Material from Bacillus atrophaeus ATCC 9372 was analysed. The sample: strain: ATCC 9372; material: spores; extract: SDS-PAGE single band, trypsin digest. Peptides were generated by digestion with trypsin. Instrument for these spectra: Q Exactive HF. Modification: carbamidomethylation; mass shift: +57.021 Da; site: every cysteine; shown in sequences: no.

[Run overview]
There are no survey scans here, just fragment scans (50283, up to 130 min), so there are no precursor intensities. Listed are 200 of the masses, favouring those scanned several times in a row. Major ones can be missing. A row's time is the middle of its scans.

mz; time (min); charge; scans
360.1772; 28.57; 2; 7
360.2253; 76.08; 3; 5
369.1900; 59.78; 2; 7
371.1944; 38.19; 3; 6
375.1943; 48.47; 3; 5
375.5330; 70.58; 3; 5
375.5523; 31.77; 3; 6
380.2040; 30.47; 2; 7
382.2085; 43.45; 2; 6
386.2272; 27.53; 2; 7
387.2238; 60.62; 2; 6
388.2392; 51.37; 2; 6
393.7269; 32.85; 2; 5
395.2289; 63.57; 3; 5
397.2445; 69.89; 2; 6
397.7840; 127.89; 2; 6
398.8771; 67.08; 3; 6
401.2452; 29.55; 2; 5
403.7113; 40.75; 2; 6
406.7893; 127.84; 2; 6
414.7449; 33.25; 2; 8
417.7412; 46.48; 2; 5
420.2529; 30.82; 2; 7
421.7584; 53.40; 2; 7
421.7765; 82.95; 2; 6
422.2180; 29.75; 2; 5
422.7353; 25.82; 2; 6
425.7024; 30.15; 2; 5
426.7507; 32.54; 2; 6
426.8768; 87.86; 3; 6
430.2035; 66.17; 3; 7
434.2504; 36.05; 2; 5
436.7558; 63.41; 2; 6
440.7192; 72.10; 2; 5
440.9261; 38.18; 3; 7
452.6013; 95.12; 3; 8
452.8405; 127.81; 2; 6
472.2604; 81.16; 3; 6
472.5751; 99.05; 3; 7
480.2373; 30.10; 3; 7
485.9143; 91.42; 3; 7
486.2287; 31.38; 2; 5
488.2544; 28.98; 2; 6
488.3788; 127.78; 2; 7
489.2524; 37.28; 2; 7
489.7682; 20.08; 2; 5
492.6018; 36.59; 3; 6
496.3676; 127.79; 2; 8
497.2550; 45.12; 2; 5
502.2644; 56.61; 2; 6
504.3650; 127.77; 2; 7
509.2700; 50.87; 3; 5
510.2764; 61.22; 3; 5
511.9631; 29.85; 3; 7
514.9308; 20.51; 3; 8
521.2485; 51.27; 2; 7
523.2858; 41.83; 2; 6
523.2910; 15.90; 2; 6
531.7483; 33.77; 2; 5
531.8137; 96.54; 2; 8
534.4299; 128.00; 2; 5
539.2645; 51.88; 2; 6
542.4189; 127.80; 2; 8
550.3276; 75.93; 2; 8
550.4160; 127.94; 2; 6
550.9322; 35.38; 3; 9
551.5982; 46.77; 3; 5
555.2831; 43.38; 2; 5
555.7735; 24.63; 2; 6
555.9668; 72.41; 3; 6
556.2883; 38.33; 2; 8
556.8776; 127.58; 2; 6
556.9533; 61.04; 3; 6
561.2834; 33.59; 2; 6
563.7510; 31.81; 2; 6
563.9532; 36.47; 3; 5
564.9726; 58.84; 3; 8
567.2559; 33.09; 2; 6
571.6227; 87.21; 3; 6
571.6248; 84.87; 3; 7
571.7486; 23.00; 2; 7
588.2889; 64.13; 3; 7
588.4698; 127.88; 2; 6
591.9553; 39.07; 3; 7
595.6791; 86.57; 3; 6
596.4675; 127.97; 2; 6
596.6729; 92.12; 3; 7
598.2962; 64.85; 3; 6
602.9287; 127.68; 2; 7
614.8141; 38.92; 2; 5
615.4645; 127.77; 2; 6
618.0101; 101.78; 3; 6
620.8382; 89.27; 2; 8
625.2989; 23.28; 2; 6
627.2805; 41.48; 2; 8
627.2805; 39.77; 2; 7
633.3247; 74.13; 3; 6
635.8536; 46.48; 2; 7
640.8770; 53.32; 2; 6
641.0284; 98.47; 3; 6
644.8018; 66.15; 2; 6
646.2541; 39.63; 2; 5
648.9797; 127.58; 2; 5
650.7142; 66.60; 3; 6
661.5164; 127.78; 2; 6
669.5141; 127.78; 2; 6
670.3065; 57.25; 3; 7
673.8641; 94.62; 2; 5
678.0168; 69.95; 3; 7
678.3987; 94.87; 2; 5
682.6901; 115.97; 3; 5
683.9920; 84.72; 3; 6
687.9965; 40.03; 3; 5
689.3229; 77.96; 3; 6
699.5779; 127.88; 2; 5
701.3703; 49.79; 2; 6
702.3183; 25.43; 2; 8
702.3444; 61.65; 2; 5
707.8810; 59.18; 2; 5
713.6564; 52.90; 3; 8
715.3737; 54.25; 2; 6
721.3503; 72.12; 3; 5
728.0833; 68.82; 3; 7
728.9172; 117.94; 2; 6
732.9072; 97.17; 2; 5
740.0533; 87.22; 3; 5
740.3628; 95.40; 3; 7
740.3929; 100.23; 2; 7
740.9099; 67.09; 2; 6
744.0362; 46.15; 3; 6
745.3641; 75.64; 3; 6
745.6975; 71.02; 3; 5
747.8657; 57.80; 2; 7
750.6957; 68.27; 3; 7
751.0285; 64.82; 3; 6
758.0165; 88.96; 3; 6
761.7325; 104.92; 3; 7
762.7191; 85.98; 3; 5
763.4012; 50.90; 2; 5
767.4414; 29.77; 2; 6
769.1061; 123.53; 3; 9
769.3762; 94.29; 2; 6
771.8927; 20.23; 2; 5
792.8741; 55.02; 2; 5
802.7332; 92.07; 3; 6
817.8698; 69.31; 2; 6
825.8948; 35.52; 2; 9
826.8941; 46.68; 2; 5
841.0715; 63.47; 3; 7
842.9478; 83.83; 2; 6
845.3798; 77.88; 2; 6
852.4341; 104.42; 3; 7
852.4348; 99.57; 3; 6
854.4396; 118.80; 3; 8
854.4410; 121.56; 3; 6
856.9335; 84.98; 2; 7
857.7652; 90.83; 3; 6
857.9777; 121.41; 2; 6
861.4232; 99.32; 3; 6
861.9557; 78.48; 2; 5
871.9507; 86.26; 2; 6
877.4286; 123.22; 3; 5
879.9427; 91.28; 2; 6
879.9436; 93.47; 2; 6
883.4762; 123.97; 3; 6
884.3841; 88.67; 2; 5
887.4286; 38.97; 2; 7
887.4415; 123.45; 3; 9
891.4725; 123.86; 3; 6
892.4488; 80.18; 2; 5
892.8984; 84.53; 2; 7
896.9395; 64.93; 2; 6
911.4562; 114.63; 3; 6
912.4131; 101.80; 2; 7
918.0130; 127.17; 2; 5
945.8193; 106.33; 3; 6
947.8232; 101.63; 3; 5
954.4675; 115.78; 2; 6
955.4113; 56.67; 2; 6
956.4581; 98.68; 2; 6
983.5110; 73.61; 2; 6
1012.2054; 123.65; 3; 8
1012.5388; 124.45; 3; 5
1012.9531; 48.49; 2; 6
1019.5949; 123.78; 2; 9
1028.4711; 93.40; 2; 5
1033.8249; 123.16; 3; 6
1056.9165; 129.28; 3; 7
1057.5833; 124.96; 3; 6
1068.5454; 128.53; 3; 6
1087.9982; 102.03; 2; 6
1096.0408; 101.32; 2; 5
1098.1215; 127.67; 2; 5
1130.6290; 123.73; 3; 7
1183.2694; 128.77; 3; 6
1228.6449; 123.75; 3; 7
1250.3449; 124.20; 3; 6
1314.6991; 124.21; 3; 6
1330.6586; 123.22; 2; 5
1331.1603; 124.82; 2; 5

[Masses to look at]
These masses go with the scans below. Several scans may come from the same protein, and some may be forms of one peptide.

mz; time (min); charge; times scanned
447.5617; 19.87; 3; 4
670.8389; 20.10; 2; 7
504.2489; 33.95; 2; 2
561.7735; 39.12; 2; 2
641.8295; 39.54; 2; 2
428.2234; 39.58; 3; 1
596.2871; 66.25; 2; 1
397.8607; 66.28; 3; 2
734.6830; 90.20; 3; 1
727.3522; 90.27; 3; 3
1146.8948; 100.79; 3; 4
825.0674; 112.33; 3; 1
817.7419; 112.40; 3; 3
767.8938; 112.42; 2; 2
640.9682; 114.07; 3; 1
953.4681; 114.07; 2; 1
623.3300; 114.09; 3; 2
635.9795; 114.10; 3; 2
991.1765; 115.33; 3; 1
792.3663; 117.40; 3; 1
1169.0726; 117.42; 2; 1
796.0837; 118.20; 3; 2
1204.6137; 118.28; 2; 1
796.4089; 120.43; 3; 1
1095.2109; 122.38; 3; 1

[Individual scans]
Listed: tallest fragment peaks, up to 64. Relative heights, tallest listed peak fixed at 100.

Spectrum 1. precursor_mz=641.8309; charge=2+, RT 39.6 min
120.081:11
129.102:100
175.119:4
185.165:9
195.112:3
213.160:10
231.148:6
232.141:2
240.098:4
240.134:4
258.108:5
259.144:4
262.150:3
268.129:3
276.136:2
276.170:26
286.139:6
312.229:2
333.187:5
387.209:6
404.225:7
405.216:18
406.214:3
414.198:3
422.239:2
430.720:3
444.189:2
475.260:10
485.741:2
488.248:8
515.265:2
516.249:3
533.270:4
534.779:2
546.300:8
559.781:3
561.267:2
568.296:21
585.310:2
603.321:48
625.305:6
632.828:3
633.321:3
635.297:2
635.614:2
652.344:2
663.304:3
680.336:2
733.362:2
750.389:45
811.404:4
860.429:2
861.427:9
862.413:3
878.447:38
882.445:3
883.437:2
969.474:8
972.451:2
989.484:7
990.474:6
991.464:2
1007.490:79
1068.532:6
Candidate peptides: {"FKEQFGAAATGR": "99%"}
Protein: Superoxide dismutase (BATR1942_10825, A0ABM5LYY9)
Labelled peaks:
y1	175.12
y2	232.14
y3	333.19
y4	404.23
y5	475.26
y6	546.30
y7	603.32
y8	750.39
y9	878.45
y10	1007.49
y11 2+	568.30
b2	276.17
b3	405.22
b4	533.27
b5	680.34
y7-H2O	585.31
y8-NH3	733.36
y9-H2O	860.43
y9-H2O 2+	430.72
y10-H2O	989.48
y11-NH3 2+	559.78
b2-NH3	259.14
b4-H2O	515.27
b4-NH3	516.25
b8-H2O	861.43
b8-NH3	862.41
a5	652.34
precursor-H2O 2+	632.83
precursor-NH3 2+	633.32
internal-EQ-H2O	240.10
internal-EQ	258.11
internal-QF	276.14
Imm-F	120.08

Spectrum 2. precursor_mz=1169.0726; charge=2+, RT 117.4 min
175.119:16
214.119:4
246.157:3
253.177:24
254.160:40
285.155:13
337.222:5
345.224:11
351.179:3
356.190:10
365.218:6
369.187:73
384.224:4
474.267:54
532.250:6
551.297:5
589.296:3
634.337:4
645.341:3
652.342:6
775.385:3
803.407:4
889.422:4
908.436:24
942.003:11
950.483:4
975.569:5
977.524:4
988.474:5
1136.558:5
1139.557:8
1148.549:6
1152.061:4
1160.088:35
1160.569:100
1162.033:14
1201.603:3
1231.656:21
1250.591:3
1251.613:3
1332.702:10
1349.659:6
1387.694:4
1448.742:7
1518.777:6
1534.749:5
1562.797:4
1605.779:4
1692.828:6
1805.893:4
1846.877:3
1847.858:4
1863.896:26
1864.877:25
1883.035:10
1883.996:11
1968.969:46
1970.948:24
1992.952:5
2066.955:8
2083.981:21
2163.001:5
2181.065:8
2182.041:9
Candidate peptides: {"RPDYISAFWNVVNWDEVAR": "99%"}
Protein: Superoxide dismutase (BATR1942_10825, A0ABM5LYY9)
Labelled peaks:
y1	175.12
y2	246.16
y3	345.22
y4	474.27
y5	589.30
y6	775.39
y7	889.42
y8	988.47
y10	1201.60
y11	1387.69
y12	1534.75
y13	1605.78
y14	1692.83
y15	1805.89
y16	1968.97
y17	2083.98
y18	2181.07
b2	254.16
b3	369.19
b4	532.25
b5	645.34
b7	803.41
b8	950.48
b9	1136.56
b10	1250.59
b11	1349.66
b12	1448.74
b13	1562.80
b15	1863.90
b16	1992.95
b18	2163.00
y17-NH3	2066.96
b3-H2O	351.18
b15-NH3	1846.88
precursor-H2O 2+	1160.09
precursor-NH3 2+	1160.57
internal-NV	214.12

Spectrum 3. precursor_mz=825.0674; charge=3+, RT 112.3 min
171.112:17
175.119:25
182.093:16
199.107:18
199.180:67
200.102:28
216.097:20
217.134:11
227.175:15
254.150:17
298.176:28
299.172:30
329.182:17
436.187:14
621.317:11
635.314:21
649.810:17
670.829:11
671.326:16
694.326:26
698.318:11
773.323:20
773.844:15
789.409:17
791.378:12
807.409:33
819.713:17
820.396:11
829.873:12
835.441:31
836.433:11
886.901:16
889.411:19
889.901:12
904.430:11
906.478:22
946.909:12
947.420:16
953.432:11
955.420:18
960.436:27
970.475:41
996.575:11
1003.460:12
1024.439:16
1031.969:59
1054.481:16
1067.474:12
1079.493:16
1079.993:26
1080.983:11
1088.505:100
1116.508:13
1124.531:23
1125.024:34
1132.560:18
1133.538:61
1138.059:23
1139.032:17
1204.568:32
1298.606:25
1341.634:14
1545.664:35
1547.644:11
Candidate peptides: {"TPVLGLDVWEHAYYLNYQNR plus a sodium ion in place of a proton (+21.982 Da), site not determined": "90%"}
Protein: Superoxide dismutase (BATR1942_10825, A0ABM5LYY9)
Labelled peaks:
y1	175.12
y5	694.33
y6	807.41
y7	970.48
y8	1133.54
y9	1204.57
y10	1341.63
y10 2+	671.33
y13 2+	889.41
y14 2+	946.91
y15 2+	1003.46
y16 2+	1031.97
y17 2+	1088.51
y18 2+	1138.06
b2	199.11
b3	298.18
b10	1132.56
b11 2+	635.31
b12 2+	670.83
y8-NH3	1116.51
y17-NH3 2+	1079.99
a2	171.11

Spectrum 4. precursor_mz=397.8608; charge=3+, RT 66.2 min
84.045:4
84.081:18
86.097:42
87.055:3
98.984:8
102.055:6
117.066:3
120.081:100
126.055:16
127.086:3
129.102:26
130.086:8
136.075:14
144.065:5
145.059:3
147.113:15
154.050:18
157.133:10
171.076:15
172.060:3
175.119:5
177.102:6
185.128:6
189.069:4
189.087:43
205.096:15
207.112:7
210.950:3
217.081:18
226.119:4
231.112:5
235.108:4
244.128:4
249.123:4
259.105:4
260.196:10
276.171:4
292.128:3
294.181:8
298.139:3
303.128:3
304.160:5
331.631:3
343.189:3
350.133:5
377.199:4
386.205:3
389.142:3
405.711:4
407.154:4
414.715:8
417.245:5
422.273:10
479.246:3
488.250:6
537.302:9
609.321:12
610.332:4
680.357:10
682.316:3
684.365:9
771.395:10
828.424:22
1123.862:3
Candidate peptides: {"SEFGSFDKFK": "99%"}
Protein: Superoxide dismutase (BATR1942_10825, A0ABM5LYY9)
Labelled peaks:
y1	147.11
y2	294.18
y3	422.27
y4	537.30
y5	684.37
y6	771.40
y6 2+	386.21
y7	828.42
y7 2+	414.72
y8 2+	488.25
b2	217.08
y1-H2O	129.10
y1-NH3	130.09
y2-H2O	276.17
y6-H2O 2+	377.20
y7-H2O 2+	405.71
y8-H2O 2+	479.25
a2	189.09
internal-GS-CO	117.07
internal-GS	145.06
internal-FG-CO	177.10
internal-FG	205.10
internal-SF-CO	207.11
internal-SF	235.11
internal-DK	244.13
internal-FGS	292.13
internal-SFD	350.13
internal-GSFD	407.15
Imm-E-H2O	84.05
Imm-K-NH3	84.08
Imm-E	102.06
Imm-F	120.08

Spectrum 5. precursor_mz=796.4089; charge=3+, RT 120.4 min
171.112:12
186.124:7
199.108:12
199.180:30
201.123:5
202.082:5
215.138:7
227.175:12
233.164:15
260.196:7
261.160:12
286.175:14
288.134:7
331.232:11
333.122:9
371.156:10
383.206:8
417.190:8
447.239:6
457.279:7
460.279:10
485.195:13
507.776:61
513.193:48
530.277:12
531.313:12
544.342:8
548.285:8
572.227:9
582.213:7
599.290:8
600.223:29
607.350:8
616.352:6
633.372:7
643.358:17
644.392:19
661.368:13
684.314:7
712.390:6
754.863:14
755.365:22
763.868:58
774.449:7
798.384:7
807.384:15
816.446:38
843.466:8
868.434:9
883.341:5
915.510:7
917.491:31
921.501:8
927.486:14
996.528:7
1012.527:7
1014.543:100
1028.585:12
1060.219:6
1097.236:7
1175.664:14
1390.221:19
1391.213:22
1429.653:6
Candidate peptides: {"LFWTLLSPN[+0.9840]GGGEPTGDLAEAIK": "90%"}
Protein: Superoxide dismutase (BATR1942_10825, A0ABM5LYY9)
Labelled peaks:
y2	260.20
y3	331.23
y4	460.28
y5	531.31
y6	644.39
y8	816.45
y9	917.49
y10	1014.54
y10 2+	507.78
y16 2+	763.87
y17 2+	807.38
b2	261.16
b3	447.24
b4	548.29
b5	661.37
b6	774.45
y10-H2O	996.53
y16-H2O 2+	754.86
y17-H2O 2+	798.38
b4-H2O	530.28
b5-H2O	643.36
b7-H2O	843.47
a2	233.16
a5	633.37
internal-PT-CO	171.11
internal-PT	199.11
internal-LL-CO	199.18
internal-LS	201.12
internal-TL	215.14
internal-LL	227.18
internal-WT	288.13
internal-PTGD	371.16
internal-PN[+0.9840]GGGE	513.19
y16-H2O 2+ isotope	755.37

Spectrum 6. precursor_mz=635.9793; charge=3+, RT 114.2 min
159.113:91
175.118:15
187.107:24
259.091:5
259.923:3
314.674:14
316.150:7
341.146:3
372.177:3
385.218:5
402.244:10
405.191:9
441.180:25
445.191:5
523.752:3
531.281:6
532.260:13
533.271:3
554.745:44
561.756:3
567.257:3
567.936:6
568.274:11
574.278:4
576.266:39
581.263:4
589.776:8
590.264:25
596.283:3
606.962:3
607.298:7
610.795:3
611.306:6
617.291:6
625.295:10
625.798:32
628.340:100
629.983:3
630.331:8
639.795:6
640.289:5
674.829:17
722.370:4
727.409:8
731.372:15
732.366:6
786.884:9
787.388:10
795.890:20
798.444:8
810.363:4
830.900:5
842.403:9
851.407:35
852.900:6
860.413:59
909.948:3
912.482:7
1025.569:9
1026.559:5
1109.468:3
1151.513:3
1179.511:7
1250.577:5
Candidate peptides: {"SVEELVADLNAVPENIR and a calcium ion in place of two protons (+37.947 Da), position not fixed by the fragments": "90%"}
Protein: Superoxide dismutase (BATR1942_10825, A0ABM5LYY9)
Labelled peaks:
y1	175.12
y3	402.24
y4	531.28
y5	628.34
y5 2+	314.67
y6	727.41
y7	798.44
y8	912.48
y9	1025.57
y10 2+	589.78
y11 2+	625.30
y12 2+	674.83
y13 2+	731.37
y14 2+	795.89
y15 2+	860.41
y16 2+	909.95
y16 3+	606.96
b2	187.11
b3	316.15
b4	445.19
b11	1179.51
y3-NH3	385.22
y5-NH3	611.31
y10-NH3 2+	581.26
y13-H2O 2+	722.37
y14-H2O 2+	786.88
y14-NH3 2+	787.39
y15-H2O 2+	851.41
a2	159.11
internal-EE	259.09
internal-PEN	341.15
internal-EEL	372.18

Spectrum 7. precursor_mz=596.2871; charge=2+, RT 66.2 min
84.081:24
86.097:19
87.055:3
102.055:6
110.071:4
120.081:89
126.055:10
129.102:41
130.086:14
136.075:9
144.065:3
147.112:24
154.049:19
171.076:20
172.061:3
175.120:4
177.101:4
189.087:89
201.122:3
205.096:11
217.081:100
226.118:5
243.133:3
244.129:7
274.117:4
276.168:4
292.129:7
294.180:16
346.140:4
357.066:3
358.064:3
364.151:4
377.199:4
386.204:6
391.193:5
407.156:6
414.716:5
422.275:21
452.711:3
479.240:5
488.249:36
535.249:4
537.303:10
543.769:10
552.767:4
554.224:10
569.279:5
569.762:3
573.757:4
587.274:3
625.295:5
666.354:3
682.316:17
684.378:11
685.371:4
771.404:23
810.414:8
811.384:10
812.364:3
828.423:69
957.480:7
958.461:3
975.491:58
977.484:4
The same neutral mass as scan 4, at another charge and at about the same time. Shared peaks include that scan's y2, y3, y4, y6, y6 2+, y7, y7 2+ and y8 2+.
Candidate peptides: {"SEFGSFDKFK": "99%"}
Protein: Superoxide dismutase (BATR1942_10825, A0ABM5LYY9)
Labelled peaks:
y1	147.11
y2	294.18
y3	422.28
y4	537.30
y6	771.40
y6 2+	386.20
y7	828.42
y7 2+	414.72
y8	975.49
y8 2+	488.25
y9 2+	552.77
b2	217.08
b3	364.15
y1-H2O	129.10
y1-NH3	130.09
y2-H2O	276.17
y5-H2O	666.35
y6-H2O 2+	377.20
y7-H2O	810.41
y8-H2O	957.48
y8-NH3	958.46
y8-H2O 2+	479.24
y9-H2O 2+	543.77
b3-H2O	346.14
a2	189.09
internal-FG-CO	177.10
internal-FG	205.10
internal-DK	244.13
internal-FGS-H2O	274.12
internal-FGS	292.13
internal-GSFD	407.16
Imm-K-NH3	84.08
Imm-E	102.06
Imm-F	120.08

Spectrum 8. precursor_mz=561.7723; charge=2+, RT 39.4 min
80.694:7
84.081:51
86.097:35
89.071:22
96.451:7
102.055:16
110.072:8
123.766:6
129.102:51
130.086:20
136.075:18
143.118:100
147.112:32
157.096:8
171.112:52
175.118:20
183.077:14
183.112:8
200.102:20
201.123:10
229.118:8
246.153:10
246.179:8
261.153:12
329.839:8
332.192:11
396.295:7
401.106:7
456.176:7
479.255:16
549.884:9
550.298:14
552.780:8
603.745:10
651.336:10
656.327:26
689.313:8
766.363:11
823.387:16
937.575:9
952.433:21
Candidate peptides: {"AVEGN[+0.9840]TAFANK": "98%"}
Protein: Superoxide dismutase (BATR1942_10825, A0ABM5LYY9)
Labelled peaks:
y1	147.11
y2	261.15
y3	332.19
y4	479.26
y5	550.30
y6	651.34
y7	766.36
y8	823.39
y9	952.43
b2	171.11
y1-H2O	129.10
y1-NH3	130.09
a2	143.12
precursor-H2O 2+	552.78
internal-VE-CO	201.12
internal-VE	229.12
Imm-K-NH3	84.08
Imm-E	102.06

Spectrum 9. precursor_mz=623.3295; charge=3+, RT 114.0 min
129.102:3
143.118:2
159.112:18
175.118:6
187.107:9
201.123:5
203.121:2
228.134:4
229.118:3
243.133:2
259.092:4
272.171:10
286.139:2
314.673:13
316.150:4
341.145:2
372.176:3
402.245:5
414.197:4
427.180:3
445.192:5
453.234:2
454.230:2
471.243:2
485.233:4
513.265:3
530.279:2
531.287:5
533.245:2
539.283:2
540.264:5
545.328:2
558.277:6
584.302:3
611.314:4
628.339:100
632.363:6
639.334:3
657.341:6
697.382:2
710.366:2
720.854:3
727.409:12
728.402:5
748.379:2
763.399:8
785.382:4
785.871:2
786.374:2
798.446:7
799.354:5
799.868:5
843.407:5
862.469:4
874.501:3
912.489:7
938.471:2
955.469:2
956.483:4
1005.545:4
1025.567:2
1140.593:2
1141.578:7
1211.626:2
Against scan 6, this peptide measures about 37.95 Da lighter. Recurring here: that scan's y3, y4, y5, y5 2+, y6, y7, y8 and y9. Moved by the same mass: scan 6's b11 to 1141.58.
Candidate peptides: {"SVEELVADLNAVPENIR": "99%"}
Protein: Superoxide dismutase (BATR1942_10825, A0ABM5LYY9)
Labelled peaks:
y1	175.12
y3	402.25
y4	531.29
y5	628.34
y5 2+	314.67
y6	727.41
y7	798.45
y8	912.49
y9	1025.57
y10	1140.59
y11	1211.63
b2	187.11
b3	316.15
b4	445.19
b5	558.28
b6	657.34
b8	843.41
b9	956.48
b11	1141.58
y5-NH3	611.31
b4-H2O	427.18
b5-H2O	540.26
b6-H2O	639.33
b7-H2O	710.37
b9-H2O	938.47
a2	159.11
a5	530.28
internal-VE-CO	201.12
internal-LN	228.13
internal-VE	229.12
internal-EL	243.13
internal-EE	259.09
internal-VAD	286.14
internal-PEN	341.15
internal-EEL	372.18
internal-ADLN	414.20
internal-PENI	454.23
internal-VEEL	471.24

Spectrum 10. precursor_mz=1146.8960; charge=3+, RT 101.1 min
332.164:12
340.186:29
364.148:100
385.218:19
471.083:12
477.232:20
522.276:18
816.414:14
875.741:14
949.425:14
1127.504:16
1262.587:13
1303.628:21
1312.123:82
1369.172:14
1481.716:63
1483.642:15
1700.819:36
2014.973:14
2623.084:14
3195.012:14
Candidate peptides: {"AYELPELPYAYDALEPHIDKETMNIHHTK": "60%"}
Protein: Superoxide dismutase (BATR1942_10825, A0ABM5LYY9), if the peptide is right
Labelled peaks:
y3	385.22
y4	522.28
y22 2+	1312.12
y25 2+	1481.72
b3	364.15
b4	477.23
b7	816.41
internal-ELP	340.19

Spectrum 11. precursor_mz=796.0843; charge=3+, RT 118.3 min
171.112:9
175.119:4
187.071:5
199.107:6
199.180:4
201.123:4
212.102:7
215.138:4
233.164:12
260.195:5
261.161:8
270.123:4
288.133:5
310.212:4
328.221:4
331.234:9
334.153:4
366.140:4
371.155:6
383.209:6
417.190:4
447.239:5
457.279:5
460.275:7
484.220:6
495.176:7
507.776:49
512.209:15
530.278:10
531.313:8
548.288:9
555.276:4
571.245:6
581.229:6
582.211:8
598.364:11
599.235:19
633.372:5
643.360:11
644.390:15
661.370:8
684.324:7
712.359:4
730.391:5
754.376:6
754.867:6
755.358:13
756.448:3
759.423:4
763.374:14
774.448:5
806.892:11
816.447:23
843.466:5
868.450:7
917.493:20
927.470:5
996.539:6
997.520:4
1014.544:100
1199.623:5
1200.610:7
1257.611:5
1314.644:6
Compared with scan 5, this peptide measures about 0.97 Da lighter. The peaks in common include scan 5's y3, y4, y5, y6, y8, y9, y10 and y10 2+. Shifted by that mass, divided by the ion's charge: that scan's y16 2+ to 763.37, y17 2+ to 806.89.
Candidate peptides: {"LFWTLLSPNGGGEPTGDLAEAIK": "99%"}
Protein: Superoxide dismutase (BATR1942_10825, A0ABM5LYY9)
Labelled peaks:
y2	260.20
y3	331.23
y4	460.28
y5	531.31
y6	644.39
y7	759.42
y8	816.45
y9	917.49
y10	1014.54
y10 2+	507.78
y12	1200.61
y13	1257.61
y14	1314.64
y16 2+	763.37
y17 2+	806.89
b2	261.16
b3	447.24
b4	548.29
b5	661.37
b6	774.45
y10-H2O	996.54
y10-NH3	997.52
y16-H2O 2+	754.38
y16-NH3 2+	754.87
b4-H2O	530.28
b5-H2O	643.36
b6-H2O	756.45
b7-H2O	843.47
a2	233.16
a5	633.37
internal-PT-CO	171.11
internal-GE	187.07
internal-PT	199.11
internal-LS	201.12
internal-PN	212.10
internal-TL	215.14
internal-WT-H2O	270.12
internal-WT	288.13
internal-TLL-H2O	310.21
internal-TLL	328.22
internal-FW	334.15
internal-PTGD	371.16
internal-PNGGGE	512.21
internal-PTGDLA	555.28

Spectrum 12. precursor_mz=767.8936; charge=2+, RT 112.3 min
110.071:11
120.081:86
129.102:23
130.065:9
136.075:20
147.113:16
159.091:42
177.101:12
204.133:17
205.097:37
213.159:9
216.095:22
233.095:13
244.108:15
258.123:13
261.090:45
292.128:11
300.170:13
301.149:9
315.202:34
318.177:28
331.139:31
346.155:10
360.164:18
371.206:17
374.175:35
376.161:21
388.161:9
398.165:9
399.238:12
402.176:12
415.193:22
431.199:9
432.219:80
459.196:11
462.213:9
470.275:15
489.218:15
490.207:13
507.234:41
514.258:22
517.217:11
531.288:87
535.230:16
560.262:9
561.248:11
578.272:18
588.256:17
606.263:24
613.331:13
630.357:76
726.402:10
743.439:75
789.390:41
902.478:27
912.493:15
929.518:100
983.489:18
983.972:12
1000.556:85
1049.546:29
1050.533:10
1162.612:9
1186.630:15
Candidate peptides: {"FGSGWAWLVVNNGK": "99%"}
Protein: Superoxide dismutase (BATR1942_10825, A0ABM5LYY9)
Labelled peaks:
y1	147.11
y2	204.13
y3	318.18
y4	432.22
y5	531.29
y6	630.36
y7	743.44
y8	929.52
y9	1000.56
y10	1186.63
b2	205.10
b3	292.13
b5	535.23
b6	606.26
y1-H2O	129.10
y3-NH3	301.15
y4-NH3	415.19
y5-NH3	514.26
y6-NH3	613.33
y8-NH3	912.49
b4-H2O	331.14
b5-H2O	517.22
b6-H2O	588.26
a2	177.10
a5	507.23
a6	578.27
internal-LV	213.16
internal-GW	244.11
internal-WA	258.12
internal-WL	300.17
internal-AWL	371.21
internal-GSGW	388.16
internal-WLV	399.24
internal-SGWA	402.18
internal-AWLV	470.28
Imm-F	120.08
Imm-W	159.09
Probably mixed in: MELLFLGTGAGMPAK, charge 2, m/z 768.40; its peaks: b2 261.09, y3 315.20, b3 374.18, y9 789.39, y10 902.48, y11 1049.55

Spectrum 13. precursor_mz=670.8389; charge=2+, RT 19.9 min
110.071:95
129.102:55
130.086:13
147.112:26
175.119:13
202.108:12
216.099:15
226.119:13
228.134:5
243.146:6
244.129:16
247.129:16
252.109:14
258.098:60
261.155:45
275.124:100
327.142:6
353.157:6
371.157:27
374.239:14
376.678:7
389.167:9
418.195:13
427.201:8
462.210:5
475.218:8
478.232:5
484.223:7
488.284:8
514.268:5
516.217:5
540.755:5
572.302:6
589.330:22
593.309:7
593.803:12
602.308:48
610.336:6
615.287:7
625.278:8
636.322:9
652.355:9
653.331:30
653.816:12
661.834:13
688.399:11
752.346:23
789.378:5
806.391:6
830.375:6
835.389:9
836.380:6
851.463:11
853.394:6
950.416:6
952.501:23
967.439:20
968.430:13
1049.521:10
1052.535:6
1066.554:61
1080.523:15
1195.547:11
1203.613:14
Candidate peptides: {"HHNTYVTNLNK": "99%"}
Protein: Superoxide dismutase (BATR1942_10825, A0ABM5LYY9)
Labelled peaks:
y1	147.11
y2	261.16
y3	374.24
y4	488.28
y5	589.33
y6	688.40
y7	851.46
y8	952.50
y9	1066.55
y10	1203.61
y10 2+	602.31
b2	275.12
b3	389.17
b5 2+	327.14
b6	752.35
b6 2+	376.68
b7	853.39
b7 2+	427.20
b8	967.44
b8 2+	484.22
b9	1080.52
y1-H2O	129.10
y1-NH3	130.09
y2-H2O	243.15
y2-NH3	244.13
y5-NH3	572.30
y9-NH3	1049.52
y10-H2O 2+	593.31
b3-H2O	371.16
b7-H2O	835.39
b7-H2O 2+	418.20
b8-NH3	950.42
b8-H2O 2+	475.22
a2	247.13
precursor-H2O 2+	661.83
internal-NT	216.10
internal-NL	228.13
internal-HN	252.11
internal-HNT	353.16
internal-NTYV	478.23
internal-HNTY	516.22
Imm-H	110.07

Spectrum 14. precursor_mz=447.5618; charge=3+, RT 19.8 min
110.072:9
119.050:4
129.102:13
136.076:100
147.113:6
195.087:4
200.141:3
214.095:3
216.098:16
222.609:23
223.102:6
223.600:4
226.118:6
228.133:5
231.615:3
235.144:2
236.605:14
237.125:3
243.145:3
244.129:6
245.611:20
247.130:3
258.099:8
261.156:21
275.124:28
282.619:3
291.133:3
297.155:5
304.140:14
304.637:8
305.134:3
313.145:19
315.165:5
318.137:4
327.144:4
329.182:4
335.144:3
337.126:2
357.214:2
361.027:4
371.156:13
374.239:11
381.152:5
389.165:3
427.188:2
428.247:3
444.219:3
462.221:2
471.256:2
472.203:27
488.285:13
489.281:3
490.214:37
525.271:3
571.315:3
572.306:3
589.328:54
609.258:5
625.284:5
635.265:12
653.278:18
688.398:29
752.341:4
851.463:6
Same neutral mass as scan 13, in a different charge state and at about the same time. The peaks in common include that scan's b6, y1, y2, y3, y4, y5, y6 and y7.
Candidate peptides: {"HHNTYVTNLNK": "99%"}
Protein: Superoxide dismutase (BATR1942_10825, A0ABM5LYY9)
Labelled peaks:
y1	147.11
y2	261.16
y3	374.24
y4	488.29
y5	589.33
y6	688.40
y7	851.46
b2	275.12
b3	389.17
b3 2+	195.09
b4	490.21
b4 2+	245.61
b5	653.28
b5 2+	327.14
b6	752.34
y1-H2O	129.10
y2-H2O	243.15
y2-NH3	244.13
y3-NH3	357.21
y4-NH3	471.26
y5-H2O	571.32
y5-NH3	572.31
y9-NH3 2+	525.27
b3-H2O	371.16
b4-H2O	472.20
b4-H2O 2+	236.61
b5-H2O	635.27
b5-H2O 2+	318.14
a2	247.13
a4	462.22
a5	625.28
internal-NL-CO	200.14
internal-NT	216.10
internal-NL	228.13
internal-VTN-H2O	297.16
internal-VTN	315.17
internal-TNL	329.18
internal-VTNL	428.25
Imm-H	110.07
Imm-Y	136.08

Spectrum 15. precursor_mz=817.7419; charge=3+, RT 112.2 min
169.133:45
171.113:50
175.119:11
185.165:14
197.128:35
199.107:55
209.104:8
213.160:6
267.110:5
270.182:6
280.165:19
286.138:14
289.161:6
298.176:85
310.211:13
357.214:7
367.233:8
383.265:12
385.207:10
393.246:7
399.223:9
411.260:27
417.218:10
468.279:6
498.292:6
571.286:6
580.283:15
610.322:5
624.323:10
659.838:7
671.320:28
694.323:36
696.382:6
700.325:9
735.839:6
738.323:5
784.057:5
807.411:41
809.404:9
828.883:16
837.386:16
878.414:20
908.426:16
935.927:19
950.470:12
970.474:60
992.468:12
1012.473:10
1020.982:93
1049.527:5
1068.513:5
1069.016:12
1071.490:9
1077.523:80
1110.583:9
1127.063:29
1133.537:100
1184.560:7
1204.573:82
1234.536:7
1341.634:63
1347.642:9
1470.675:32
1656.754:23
Against scan 3, the neutral mass is about 21.98 Da lighter. Recurring here: that scan's y1, y5, y6, y7, y8, y9, y10 and y10 2+. Moved by the same mass, divided by the ion's charge: that scan's b10 to 1110.58, b11 2+ to 624.32, b12 2+ to 659.84, y13 2+ to 878.41, y14 2+ to 935.93.
Candidate peptides: {"TPVLGLDVWEHAYYLNYQNR": "99%"}
Protein: Superoxide dismutase (BATR1942_10825, A0ABM5LYY9)
Labelled peaks:
y1	175.12
y2	289.16
y3	417.22
y4	580.28
y5	694.32
y6	807.41
y7	970.47
y8	1133.54
y9	1204.57
y10	1341.63
y10 2+	671.32
y11	1470.68
y11 2+	735.84
y12	1656.75
y12 2+	828.88
y13 2+	878.41
y14 2+	935.93
y15 2+	992.47
y16 2+	1020.98
y17 2+	1077.52
y18 2+	1127.06
y19 3+	784.06
b2	199.11
b3	298.18
b4	411.26
b5	468.28
b10	1110.58
b11 2+	624.32
b12 2+	659.84
y16-NH3 2+	1012.47
y17-H2O 2+	1068.51
y17-NH3 2+	1069.02
b3-H2O	280.17
b4-H2O	393.25
a2	171.11
a3	270.18
a4	383.27
internal-PV-CO	169.13
internal-VL-CO	185.17
internal-PV	197.13
internal-HA	209.10
internal-VL	213.16
internal-EH	267.11
internal-GLD	286.14
internal-PVL	310.21
internal-PVLG	367.23
internal-GLDV	385.21
internal-LGLD	399.22

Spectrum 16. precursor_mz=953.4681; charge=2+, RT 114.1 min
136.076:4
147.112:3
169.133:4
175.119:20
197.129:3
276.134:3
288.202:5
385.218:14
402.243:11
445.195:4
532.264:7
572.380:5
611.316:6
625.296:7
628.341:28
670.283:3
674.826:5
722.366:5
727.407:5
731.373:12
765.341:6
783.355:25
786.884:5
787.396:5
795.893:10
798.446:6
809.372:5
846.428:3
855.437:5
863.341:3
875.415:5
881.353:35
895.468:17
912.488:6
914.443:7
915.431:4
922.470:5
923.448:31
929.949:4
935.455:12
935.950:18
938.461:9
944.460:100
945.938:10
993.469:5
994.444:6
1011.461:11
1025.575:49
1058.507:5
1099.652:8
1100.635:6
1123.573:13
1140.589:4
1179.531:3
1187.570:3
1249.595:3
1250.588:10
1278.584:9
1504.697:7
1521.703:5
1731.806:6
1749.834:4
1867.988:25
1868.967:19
Compared with scan 9, this peptide measures about 37.95 Da heavier. The peaks in common include scan 9's b4, y1, y3, y5, y6, y7, y8 and y9. Moved by the same mass: scan 9's b8 to 881.35, b9 to 994.44, b11 to 1179.53, y11 to 1249.60.
Candidate peptides: {"SVEELVADLNAVPENIR with a potassium ion in place of a proton (+37.956 Da); the site is not settled": "90%"}
Protein: Superoxide dismutase (BATR1942_10825, A0ABM5LYY9)
Labelled peaks:
y1	175.12
y2	288.20
y3	402.24
y5	628.34
y6	727.41
y7	798.45
y8	912.49
y9	1025.58
y11	1249.60
y11 2+	625.30
y12 2+	674.83
y13 2+	731.37
y14 2+	795.89
b4	445.20
b8	881.35
b9	994.44
b11	1179.53
b12	1278.58
b14	1504.70
b16	1731.81
y3-NH3	385.22
y5-NH3	611.32
y8-NH3	895.47
y13-H2O 2+	722.37
y14-H2O 2+	786.88
y14-NH3 2+	787.40
b8-H2O	863.34
precursor-H2O 2+	944.46
internal-VP-CO	169.13
internal-VP	197.13

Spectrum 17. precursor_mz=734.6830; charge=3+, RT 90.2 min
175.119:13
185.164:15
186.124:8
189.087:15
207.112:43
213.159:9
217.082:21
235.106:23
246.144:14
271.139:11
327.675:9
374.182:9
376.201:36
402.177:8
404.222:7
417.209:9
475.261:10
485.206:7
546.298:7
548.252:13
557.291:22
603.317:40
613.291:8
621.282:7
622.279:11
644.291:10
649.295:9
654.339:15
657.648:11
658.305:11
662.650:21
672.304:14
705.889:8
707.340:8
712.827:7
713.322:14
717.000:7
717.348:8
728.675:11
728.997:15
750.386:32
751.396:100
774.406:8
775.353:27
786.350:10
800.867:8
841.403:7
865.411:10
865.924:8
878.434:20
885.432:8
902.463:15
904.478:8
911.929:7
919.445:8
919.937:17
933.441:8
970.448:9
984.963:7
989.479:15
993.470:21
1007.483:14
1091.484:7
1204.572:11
Compared with scan 1, the neutral mass is about 919.38 Da heavier. Shared peaks include that scan's y1, y4, y5, y6, y7, y8, y9 and y10.
Candidate peptides: {"SEFGSFDKFKEQFGAAATGR and a sodium ion in place of a proton (+21.982 Da), position not fixed by the fragments": "90%"}
Protein: Superoxide dismutase (BATR1942_10825, A0ABM5LYY9)
Labelled peaks:
y1	175.12
y4	404.22
y5	475.26
y6	546.30
y7	603.32
y8	750.39
y9	878.43
y10	1007.48
y17 2+	919.94
y18 2+	993.47
y18 3+	662.65
b2	217.08
y10-H2O	989.48
y18-NH3 2+	984.96
a2	189.09
precursor-H2O 3+	728.68
precursor-NH3 3+	729.00
internal-GAAA	271.14

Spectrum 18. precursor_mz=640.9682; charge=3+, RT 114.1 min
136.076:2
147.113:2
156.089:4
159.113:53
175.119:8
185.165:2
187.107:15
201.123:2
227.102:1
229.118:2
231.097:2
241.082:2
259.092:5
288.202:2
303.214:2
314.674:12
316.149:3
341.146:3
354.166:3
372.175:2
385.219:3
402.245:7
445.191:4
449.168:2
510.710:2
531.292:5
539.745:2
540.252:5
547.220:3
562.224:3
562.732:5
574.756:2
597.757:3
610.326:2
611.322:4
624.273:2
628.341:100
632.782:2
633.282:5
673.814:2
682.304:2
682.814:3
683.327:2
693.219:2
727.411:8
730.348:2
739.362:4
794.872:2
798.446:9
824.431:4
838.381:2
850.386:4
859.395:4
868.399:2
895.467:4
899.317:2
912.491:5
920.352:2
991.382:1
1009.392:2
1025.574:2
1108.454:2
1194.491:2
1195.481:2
Against scan 9, the neutral mass is about 52.92 Da heavier. Shared peaks include scan 9's y3, y4, y5, y5 2+, y6, y7, y8 and y9. Shifted by that mass: scan 9's b9 to 1009.39, b11 to 1194.49.
Candidate peptides: {"SVEELVADLNAVPENIR and an iron(III) ion in place of three protons (+52.911 Da), position not fixed by the fragments": "90%"}
Protein: Superoxide dismutase (BATR1942_10825, A0ABM5LYY9)
Labelled peaks:
y1	175.12
y2	288.20
y3	402.25
y4	531.29
y5	628.34
y5 2+	314.67
y6	727.41
y7	798.45
y8	912.49
y9	1025.57
y11 2+	632.78
y12 2+	682.30
b2	187.11
b3	316.15
b4	445.19
b9	1009.39
b11	1194.49
y3-NH3	385.22
y5-H2O	610.33
y5-NH3	611.32
y8-NH3	895.47
y11-NH3 2+	624.27
y13-NH3 2+	730.35
y14-NH3 2+	794.87
y15-NH3 2+	859.40
b9-H2O	991.38
a2	159.11
internal-VE-CO	201.12
internal-PE	227.10
internal-VE	229.12
internal-EE-CO	231.10
internal-EE-H2O	241.08
internal-EE	259.09
internal-PEN	341.15
internal-EEL-H2O	354.17
internal-EEL	372.18

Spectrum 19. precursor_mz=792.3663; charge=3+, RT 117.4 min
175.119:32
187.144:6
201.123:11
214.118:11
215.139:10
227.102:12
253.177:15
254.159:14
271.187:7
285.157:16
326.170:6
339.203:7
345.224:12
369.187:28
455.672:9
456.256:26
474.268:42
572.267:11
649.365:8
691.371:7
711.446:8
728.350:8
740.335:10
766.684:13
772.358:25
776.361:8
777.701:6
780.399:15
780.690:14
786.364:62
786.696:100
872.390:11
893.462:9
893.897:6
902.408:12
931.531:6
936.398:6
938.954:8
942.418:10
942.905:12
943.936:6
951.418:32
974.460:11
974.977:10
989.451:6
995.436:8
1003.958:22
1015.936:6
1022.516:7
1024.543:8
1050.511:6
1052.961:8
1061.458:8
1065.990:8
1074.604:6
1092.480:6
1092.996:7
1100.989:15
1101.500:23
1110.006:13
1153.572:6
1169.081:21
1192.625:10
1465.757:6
Candidate peptides: no peptide assigned

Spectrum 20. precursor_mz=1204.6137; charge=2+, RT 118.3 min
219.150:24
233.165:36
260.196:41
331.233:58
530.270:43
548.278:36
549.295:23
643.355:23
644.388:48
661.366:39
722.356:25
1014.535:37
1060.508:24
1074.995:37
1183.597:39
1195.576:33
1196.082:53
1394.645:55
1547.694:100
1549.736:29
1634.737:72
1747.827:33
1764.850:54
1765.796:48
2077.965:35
Candidate peptides: {"LFWTLLSPNGGGEPTGDLAEAIK, carrying a sodium ion in place of a proton (+21.982 Da) at an undetermined site": "40%"}
Protein: Superoxide dismutase (BATR1942_10825, A0ABM5LYY9), if the peptide is right
Labelled peaks:
y2	260.20
y3	331.23
y6	644.39
y10	1014.54
y16	1547.69
y17	1634.74
y18	1747.83
b4	548.28
b5	661.37
b13	1394.65
b17	1764.85
b20	2077.97
b4-H2O	530.27
b5-H2O	643.36
a2	233.17
precursor-H2O 2+	1195.58
precursor-NH3 2+	1196.08

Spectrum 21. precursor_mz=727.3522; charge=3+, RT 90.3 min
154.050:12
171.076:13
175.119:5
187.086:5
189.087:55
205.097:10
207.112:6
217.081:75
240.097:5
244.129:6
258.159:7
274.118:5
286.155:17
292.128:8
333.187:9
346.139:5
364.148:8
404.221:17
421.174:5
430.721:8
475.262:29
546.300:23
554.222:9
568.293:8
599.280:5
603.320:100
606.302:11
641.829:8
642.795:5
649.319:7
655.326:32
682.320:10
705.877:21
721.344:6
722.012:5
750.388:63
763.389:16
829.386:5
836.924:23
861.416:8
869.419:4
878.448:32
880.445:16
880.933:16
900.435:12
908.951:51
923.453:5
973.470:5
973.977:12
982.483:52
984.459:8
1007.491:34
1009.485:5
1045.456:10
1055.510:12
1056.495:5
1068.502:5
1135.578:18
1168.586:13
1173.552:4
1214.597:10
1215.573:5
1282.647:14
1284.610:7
Relative to scan 17, the neutral mass is about 21.99 Da lighter. Recurring here: scan 17's y1, y4, y5, y6, y7, y8, y9 and y10. Moved by the same mass, divided by the ion's charge: that scan's y17 2+ to 908.95, y18 2+ to 982.48, y18 3+ to 655.33.
Candidate peptides: {"SEFGSFDKFKEQFGAAATGR": "99%"}
Protein: Superoxide dismutase (BATR1942_10825, A0ABM5LYY9)
Labelled peaks:
y1	175.12
y3	333.19
y4	404.22
y5	475.26
y6	546.30
y7	603.32
y8	750.39
y9	878.45
y10	1007.49
y11	1135.58
y11 2+	568.29
y12	1282.65
y12 2+	641.83
y13 2+	705.88
y14 2+	763.39
y15 2+	836.92
y16 2+	880.45
y17 2+	908.95
y17 3+	606.30
y18 2+	982.48
y18 3+	655.33
b2	217.08
b3	364.15
b4	421.17
b9	1045.46
b10	1173.55
y9-NH3	861.42
y9-H2O 2+	430.72
y17-NH3 2+	900.44
y18-H2O 2+	973.47
y18-NH3 2+	973.98
b3-H2O	346.14
b11-H2O 2+	642.80
a2	189.09
precursor-H2O 3+	721.34
internal-FG	205.10
internal-DK	244.13
internal-FGS-H2O	274.12
internal-FGS	292.13

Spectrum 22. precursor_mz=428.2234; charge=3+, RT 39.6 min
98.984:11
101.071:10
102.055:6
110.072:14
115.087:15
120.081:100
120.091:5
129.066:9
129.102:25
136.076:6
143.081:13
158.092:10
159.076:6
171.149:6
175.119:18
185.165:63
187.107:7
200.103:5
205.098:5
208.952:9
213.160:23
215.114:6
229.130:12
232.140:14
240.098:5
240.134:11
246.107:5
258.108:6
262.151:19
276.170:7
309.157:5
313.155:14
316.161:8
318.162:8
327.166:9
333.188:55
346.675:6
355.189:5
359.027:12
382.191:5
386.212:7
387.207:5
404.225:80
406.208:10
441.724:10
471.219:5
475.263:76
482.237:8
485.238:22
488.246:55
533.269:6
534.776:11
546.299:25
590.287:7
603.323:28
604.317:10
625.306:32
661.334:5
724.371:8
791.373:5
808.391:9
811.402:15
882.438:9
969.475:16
The same neutral mass as scan 1, at another charge and at about the same time. Recurring here: that scan's b4, y1, y2, y3, y4, y5, y6 and y7.
Candidate peptides: {"FKEQFGAAATGR": "99%"}
Protein: Superoxide dismutase (BATR1942_10825, A0ABM5LYY9)
Labelled peaks:
y1	175.12
y2	232.14
y3	333.19
y4	404.23
y5	475.26
y6	546.30
y7	603.32
b2	276.17
b4	533.27
b7	808.39
y1-NH3	158.09
y2-NH3	215.11
y3-NH3	316.16
y4-H2O	386.21
y5-H2O 2+	229.13
b3-H2O	387.21
b7-NH3	791.37
internal-AA-CO	115.09
internal-GA	129.07
internal-AA	143.08
internal-TG	159.08
internal-GAA	200.10
internal-FG	205.10
internal-EQ-H2O	240.10
internal-EQ	258.11
Imm-Q	101.07
Imm-E	102.06
Imm-F	120.08
Probably mixed in: IVVSASVHPESR, charge 3, m/z 427.57; its peaks: b2 213.16, y2 262.15, y4 488.25, y5 625.31, y6 724.37, y7 811.40, y8 882.44, y9 969.48

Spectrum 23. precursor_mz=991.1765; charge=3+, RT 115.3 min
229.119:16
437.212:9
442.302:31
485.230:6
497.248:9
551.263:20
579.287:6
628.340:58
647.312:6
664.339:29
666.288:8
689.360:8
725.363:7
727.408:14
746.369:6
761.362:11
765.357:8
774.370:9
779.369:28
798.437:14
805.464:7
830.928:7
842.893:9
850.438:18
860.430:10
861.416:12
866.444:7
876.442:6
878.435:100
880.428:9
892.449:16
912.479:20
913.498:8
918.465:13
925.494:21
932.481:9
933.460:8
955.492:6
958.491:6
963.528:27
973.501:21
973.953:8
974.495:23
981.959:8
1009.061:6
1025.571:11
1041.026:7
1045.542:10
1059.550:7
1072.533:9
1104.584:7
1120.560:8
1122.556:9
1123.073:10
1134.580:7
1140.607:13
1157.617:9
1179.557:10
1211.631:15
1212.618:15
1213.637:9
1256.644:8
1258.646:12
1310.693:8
Candidate peptides: {"AVEGNTAFANKSVEELVADLNAVPENIR picked at isotope +1": "90%"}
Protein: Superoxide dismutase (BATR1942_10825, A0ABM5LYY9)
Labelled peaks:
y5	628.34
y6	727.41
y7	798.44
y8	912.48
y9	1025.57
y10	1140.61
y11	1211.63
y12	1310.69
b9	861.42
b15 2+	774.37
b16 2+	830.93
b22 2+	1122.56
y17-H2O 2+	925.49
b15-H2O 2+	765.36

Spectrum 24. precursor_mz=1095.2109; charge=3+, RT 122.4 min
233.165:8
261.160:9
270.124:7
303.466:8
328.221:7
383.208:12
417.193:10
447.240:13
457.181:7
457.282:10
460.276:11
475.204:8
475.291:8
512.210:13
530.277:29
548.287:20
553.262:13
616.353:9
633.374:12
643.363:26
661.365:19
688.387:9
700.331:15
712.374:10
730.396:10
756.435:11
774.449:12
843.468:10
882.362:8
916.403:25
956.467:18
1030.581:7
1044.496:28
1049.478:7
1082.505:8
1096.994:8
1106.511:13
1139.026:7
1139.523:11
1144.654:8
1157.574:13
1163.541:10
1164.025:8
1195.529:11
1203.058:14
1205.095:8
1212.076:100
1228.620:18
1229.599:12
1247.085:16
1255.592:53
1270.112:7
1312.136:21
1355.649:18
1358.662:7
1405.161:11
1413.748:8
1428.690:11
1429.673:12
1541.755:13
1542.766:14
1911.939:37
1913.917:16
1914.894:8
Compared with scan 11, the neutral mass is about 897.38 Da heavier. The peaks in common include scan 11's b2, b3, b4, b5 and b6. Moved by the same mass: scan 11's y2 to 1157.57 (y10 here), y3 to 1228.62 (y11 here), y5 to 1428.69 (y13 here), y6 to 1541.76 (y14 here), y10 to 1911.94 (y18 here).
Candidate peptides: {"LFWTLLSPNGGGEPTGDLAEAIKSEFGSFDK": "99%"}
Protein: Superoxide dismutase (BATR1942_10825, A0ABM5LYY9)
Labelled peaks:
y5	553.26
y6	700.33
y8	916.40
y9	1044.50
y10	1157.57
y11	1228.62
y13	1428.69
y14	1541.76
y18	1911.94
y18 2+	956.47
y22 2+	1106.51
y23 2+	1163.54
y24 2+	1212.08
y25 2+	1255.59
y26 2+	1312.14
b2	261.16
b3	447.24
b4	548.29
b5	661.37
b6	774.45
y24-H2O 2+	1203.06
y25-NH3 2+	1247.09
b4-H2O	530.28
b5-H2O	643.36
b6-H2O	756.44
b7-H2O	843.47
b13-NH3	1355.65
b28-NH3 2+	1429.67
a2	233.17
a5	633.37
internal-TLL	328.22
internal-PNGGGE	512.21
y14 isotope	1542.77

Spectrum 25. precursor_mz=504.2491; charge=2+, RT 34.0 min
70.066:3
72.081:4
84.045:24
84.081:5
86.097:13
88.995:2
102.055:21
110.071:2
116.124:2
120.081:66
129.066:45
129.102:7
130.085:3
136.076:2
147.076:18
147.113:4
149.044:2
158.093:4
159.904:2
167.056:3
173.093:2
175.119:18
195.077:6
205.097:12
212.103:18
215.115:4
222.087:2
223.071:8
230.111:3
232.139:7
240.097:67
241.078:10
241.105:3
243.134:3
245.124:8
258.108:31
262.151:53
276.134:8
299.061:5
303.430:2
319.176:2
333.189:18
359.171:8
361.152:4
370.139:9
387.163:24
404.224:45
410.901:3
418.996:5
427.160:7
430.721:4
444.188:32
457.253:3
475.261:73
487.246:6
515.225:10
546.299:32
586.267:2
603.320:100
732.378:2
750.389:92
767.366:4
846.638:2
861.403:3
Against scan 1, this peptide measures about 275.16 Da lighter. Recurring here: that scan's y1, y2, y3, y4, y5, y6, y7 and y8. Shifted by that mass: that scan's b4 to 258.11 (b2 here).
Candidate peptides: {"EQFGAAATGR": "99%"}
Protein: Superoxide dismutase (BATR1942_10825, A0ABM5LYY9)
Labelled peaks:
y1	175.12
y2	232.14
y3	333.19
y4	404.22
y5	475.26
y6	546.30
y7	603.32
y8	750.39
b2	258.11
y1-NH3	158.09
y2-NH3	215.12
y5-H2O	457.25
y8-H2O	732.38
y9-H2O 2+	430.72
b2-H2O	240.10
b3-H2O	387.16
b4-H2O	444.19
b5-H2O	515.23
b6-H2O	586.27
a1	102.06
a2	230.11
internal-GA	129.07
internal-AT	173.09
internal-FG	205.10
internal-QF	276.13
Imm-E-H2O	84.05
Imm-F	120.08

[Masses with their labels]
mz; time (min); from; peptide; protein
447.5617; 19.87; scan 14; HHNTYVTNLNK; Superoxide dismutase (A0ABM5LYY9)
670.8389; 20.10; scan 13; HHNTYVTNLNK; Superoxide dismutase (A0ABM5LYY9)
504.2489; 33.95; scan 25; EQFGAAATGR; Superoxide dismutase (A0ABM5LYY9)
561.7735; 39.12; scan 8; AVEGN[+0.9840]TAFANK; Superoxide dismutase (A0ABM5LYY9)
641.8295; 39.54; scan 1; FKEQFGAAATGR; Superoxide dismutase (A0ABM5LYY9)
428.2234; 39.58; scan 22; FKEQFGAAATGR; Superoxide dismutase (A0ABM5LYY9)
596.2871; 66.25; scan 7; SEFGSFDKFK; Superoxide dismutase (A0ABM5LYY9)
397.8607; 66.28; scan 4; SEFGSFDKFK; Superoxide dismutase (A0ABM5LYY9)
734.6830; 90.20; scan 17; SEFGSFDKFKEQFGAAATGR with a sodium ion in place of a proton (+21.982 Da) (unlocalised); Superoxide dismutase (A0ABM5LYY9)
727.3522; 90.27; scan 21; SEFGSFDKFKEQFGAAATGR; Superoxide dismutase (A0ABM5LYY9)
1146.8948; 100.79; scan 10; AYELPELPYAYDALEPHIDKETMNIHHTK (uncertain); Superoxide dismutase (A0ABM5LYY9), if the peptide is right
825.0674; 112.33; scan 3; TPVLGLDVWEHAYYLNYQNR and a sodium ion in place of a proton (+21.982 Da), position not fixed by the fragments; Superoxide dismutase (A0ABM5LYY9)
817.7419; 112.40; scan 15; TPVLGLDVWEHAYYLNYQNR; Superoxide dismutase (A0ABM5LYY9)
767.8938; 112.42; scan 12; FGSGWAWLVVNNGK; Superoxide dismutase (A0ABM5LYY9)
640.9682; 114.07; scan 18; SVEELVADLNAVPENIR + an iron(III) ion in place of three protons (+52.911 Da) (site open); Superoxide dismutase (A0ABM5LYY9)
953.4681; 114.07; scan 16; SVEELVADLNAVPENIR with a potassium ion in place of a proton (+37.956 Da); the site is not settled; Superoxide dismutase (A0ABM5LYY9)
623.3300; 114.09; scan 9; SVEELVADLNAVPENIR; Superoxide dismutase (A0ABM5LYY9)
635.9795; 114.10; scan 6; SVEELVADLNAVPENIR + a calcium ion in place of two protons (+37.947 Da) (site open); Superoxide dismutase (A0ABM5LYY9)
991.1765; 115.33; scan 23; AVEGNTAFANKSVEELVADLNAVPENIR picked at isotope +1; Superoxide dismutase (A0ABM5LYY9)
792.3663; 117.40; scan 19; no label; -
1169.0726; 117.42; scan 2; RPDYISAFWNVVNWDEVAR; Superoxide dismutase (A0ABM5LYY9)
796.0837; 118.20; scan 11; LFWTLLSPNGGGEPTGDLAEAIK; Superoxide dismutase (A0ABM5LYY9)
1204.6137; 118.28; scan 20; LFWTLLSPNGGGEPTGDLAEAIK, carrying a sodium ion in place of a proton (+21.982 Da) at an undetermined site (only a guess); Superoxide dismutase (A0ABM5LYY9), if the peptide is right
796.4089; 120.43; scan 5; LFWTLLSPN[+0.9840]GGGEPTGDLAEAIK; Superoxide dismutase (A0ABM5LYY9)
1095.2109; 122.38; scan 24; LFWTLLSPNGGGEPTGDLAEAIKSEFGSFDK; Superoxide dismutase (A0ABM5LYY9)

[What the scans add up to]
- Scans 1, 2, 3, 4, 5, 6, 7, 8, 9, 11, 12, 13, 14, 15, 16, 17, 18, 21, 22, 23, 24 and 25: 13 peptides of Superoxide dismutase (BATR1942_10825, A0ABM5LYY9). These scans cover residues 31-69, 84-140 and 158-196 of its 202 residues. Scans 10 and 20 may belong here too.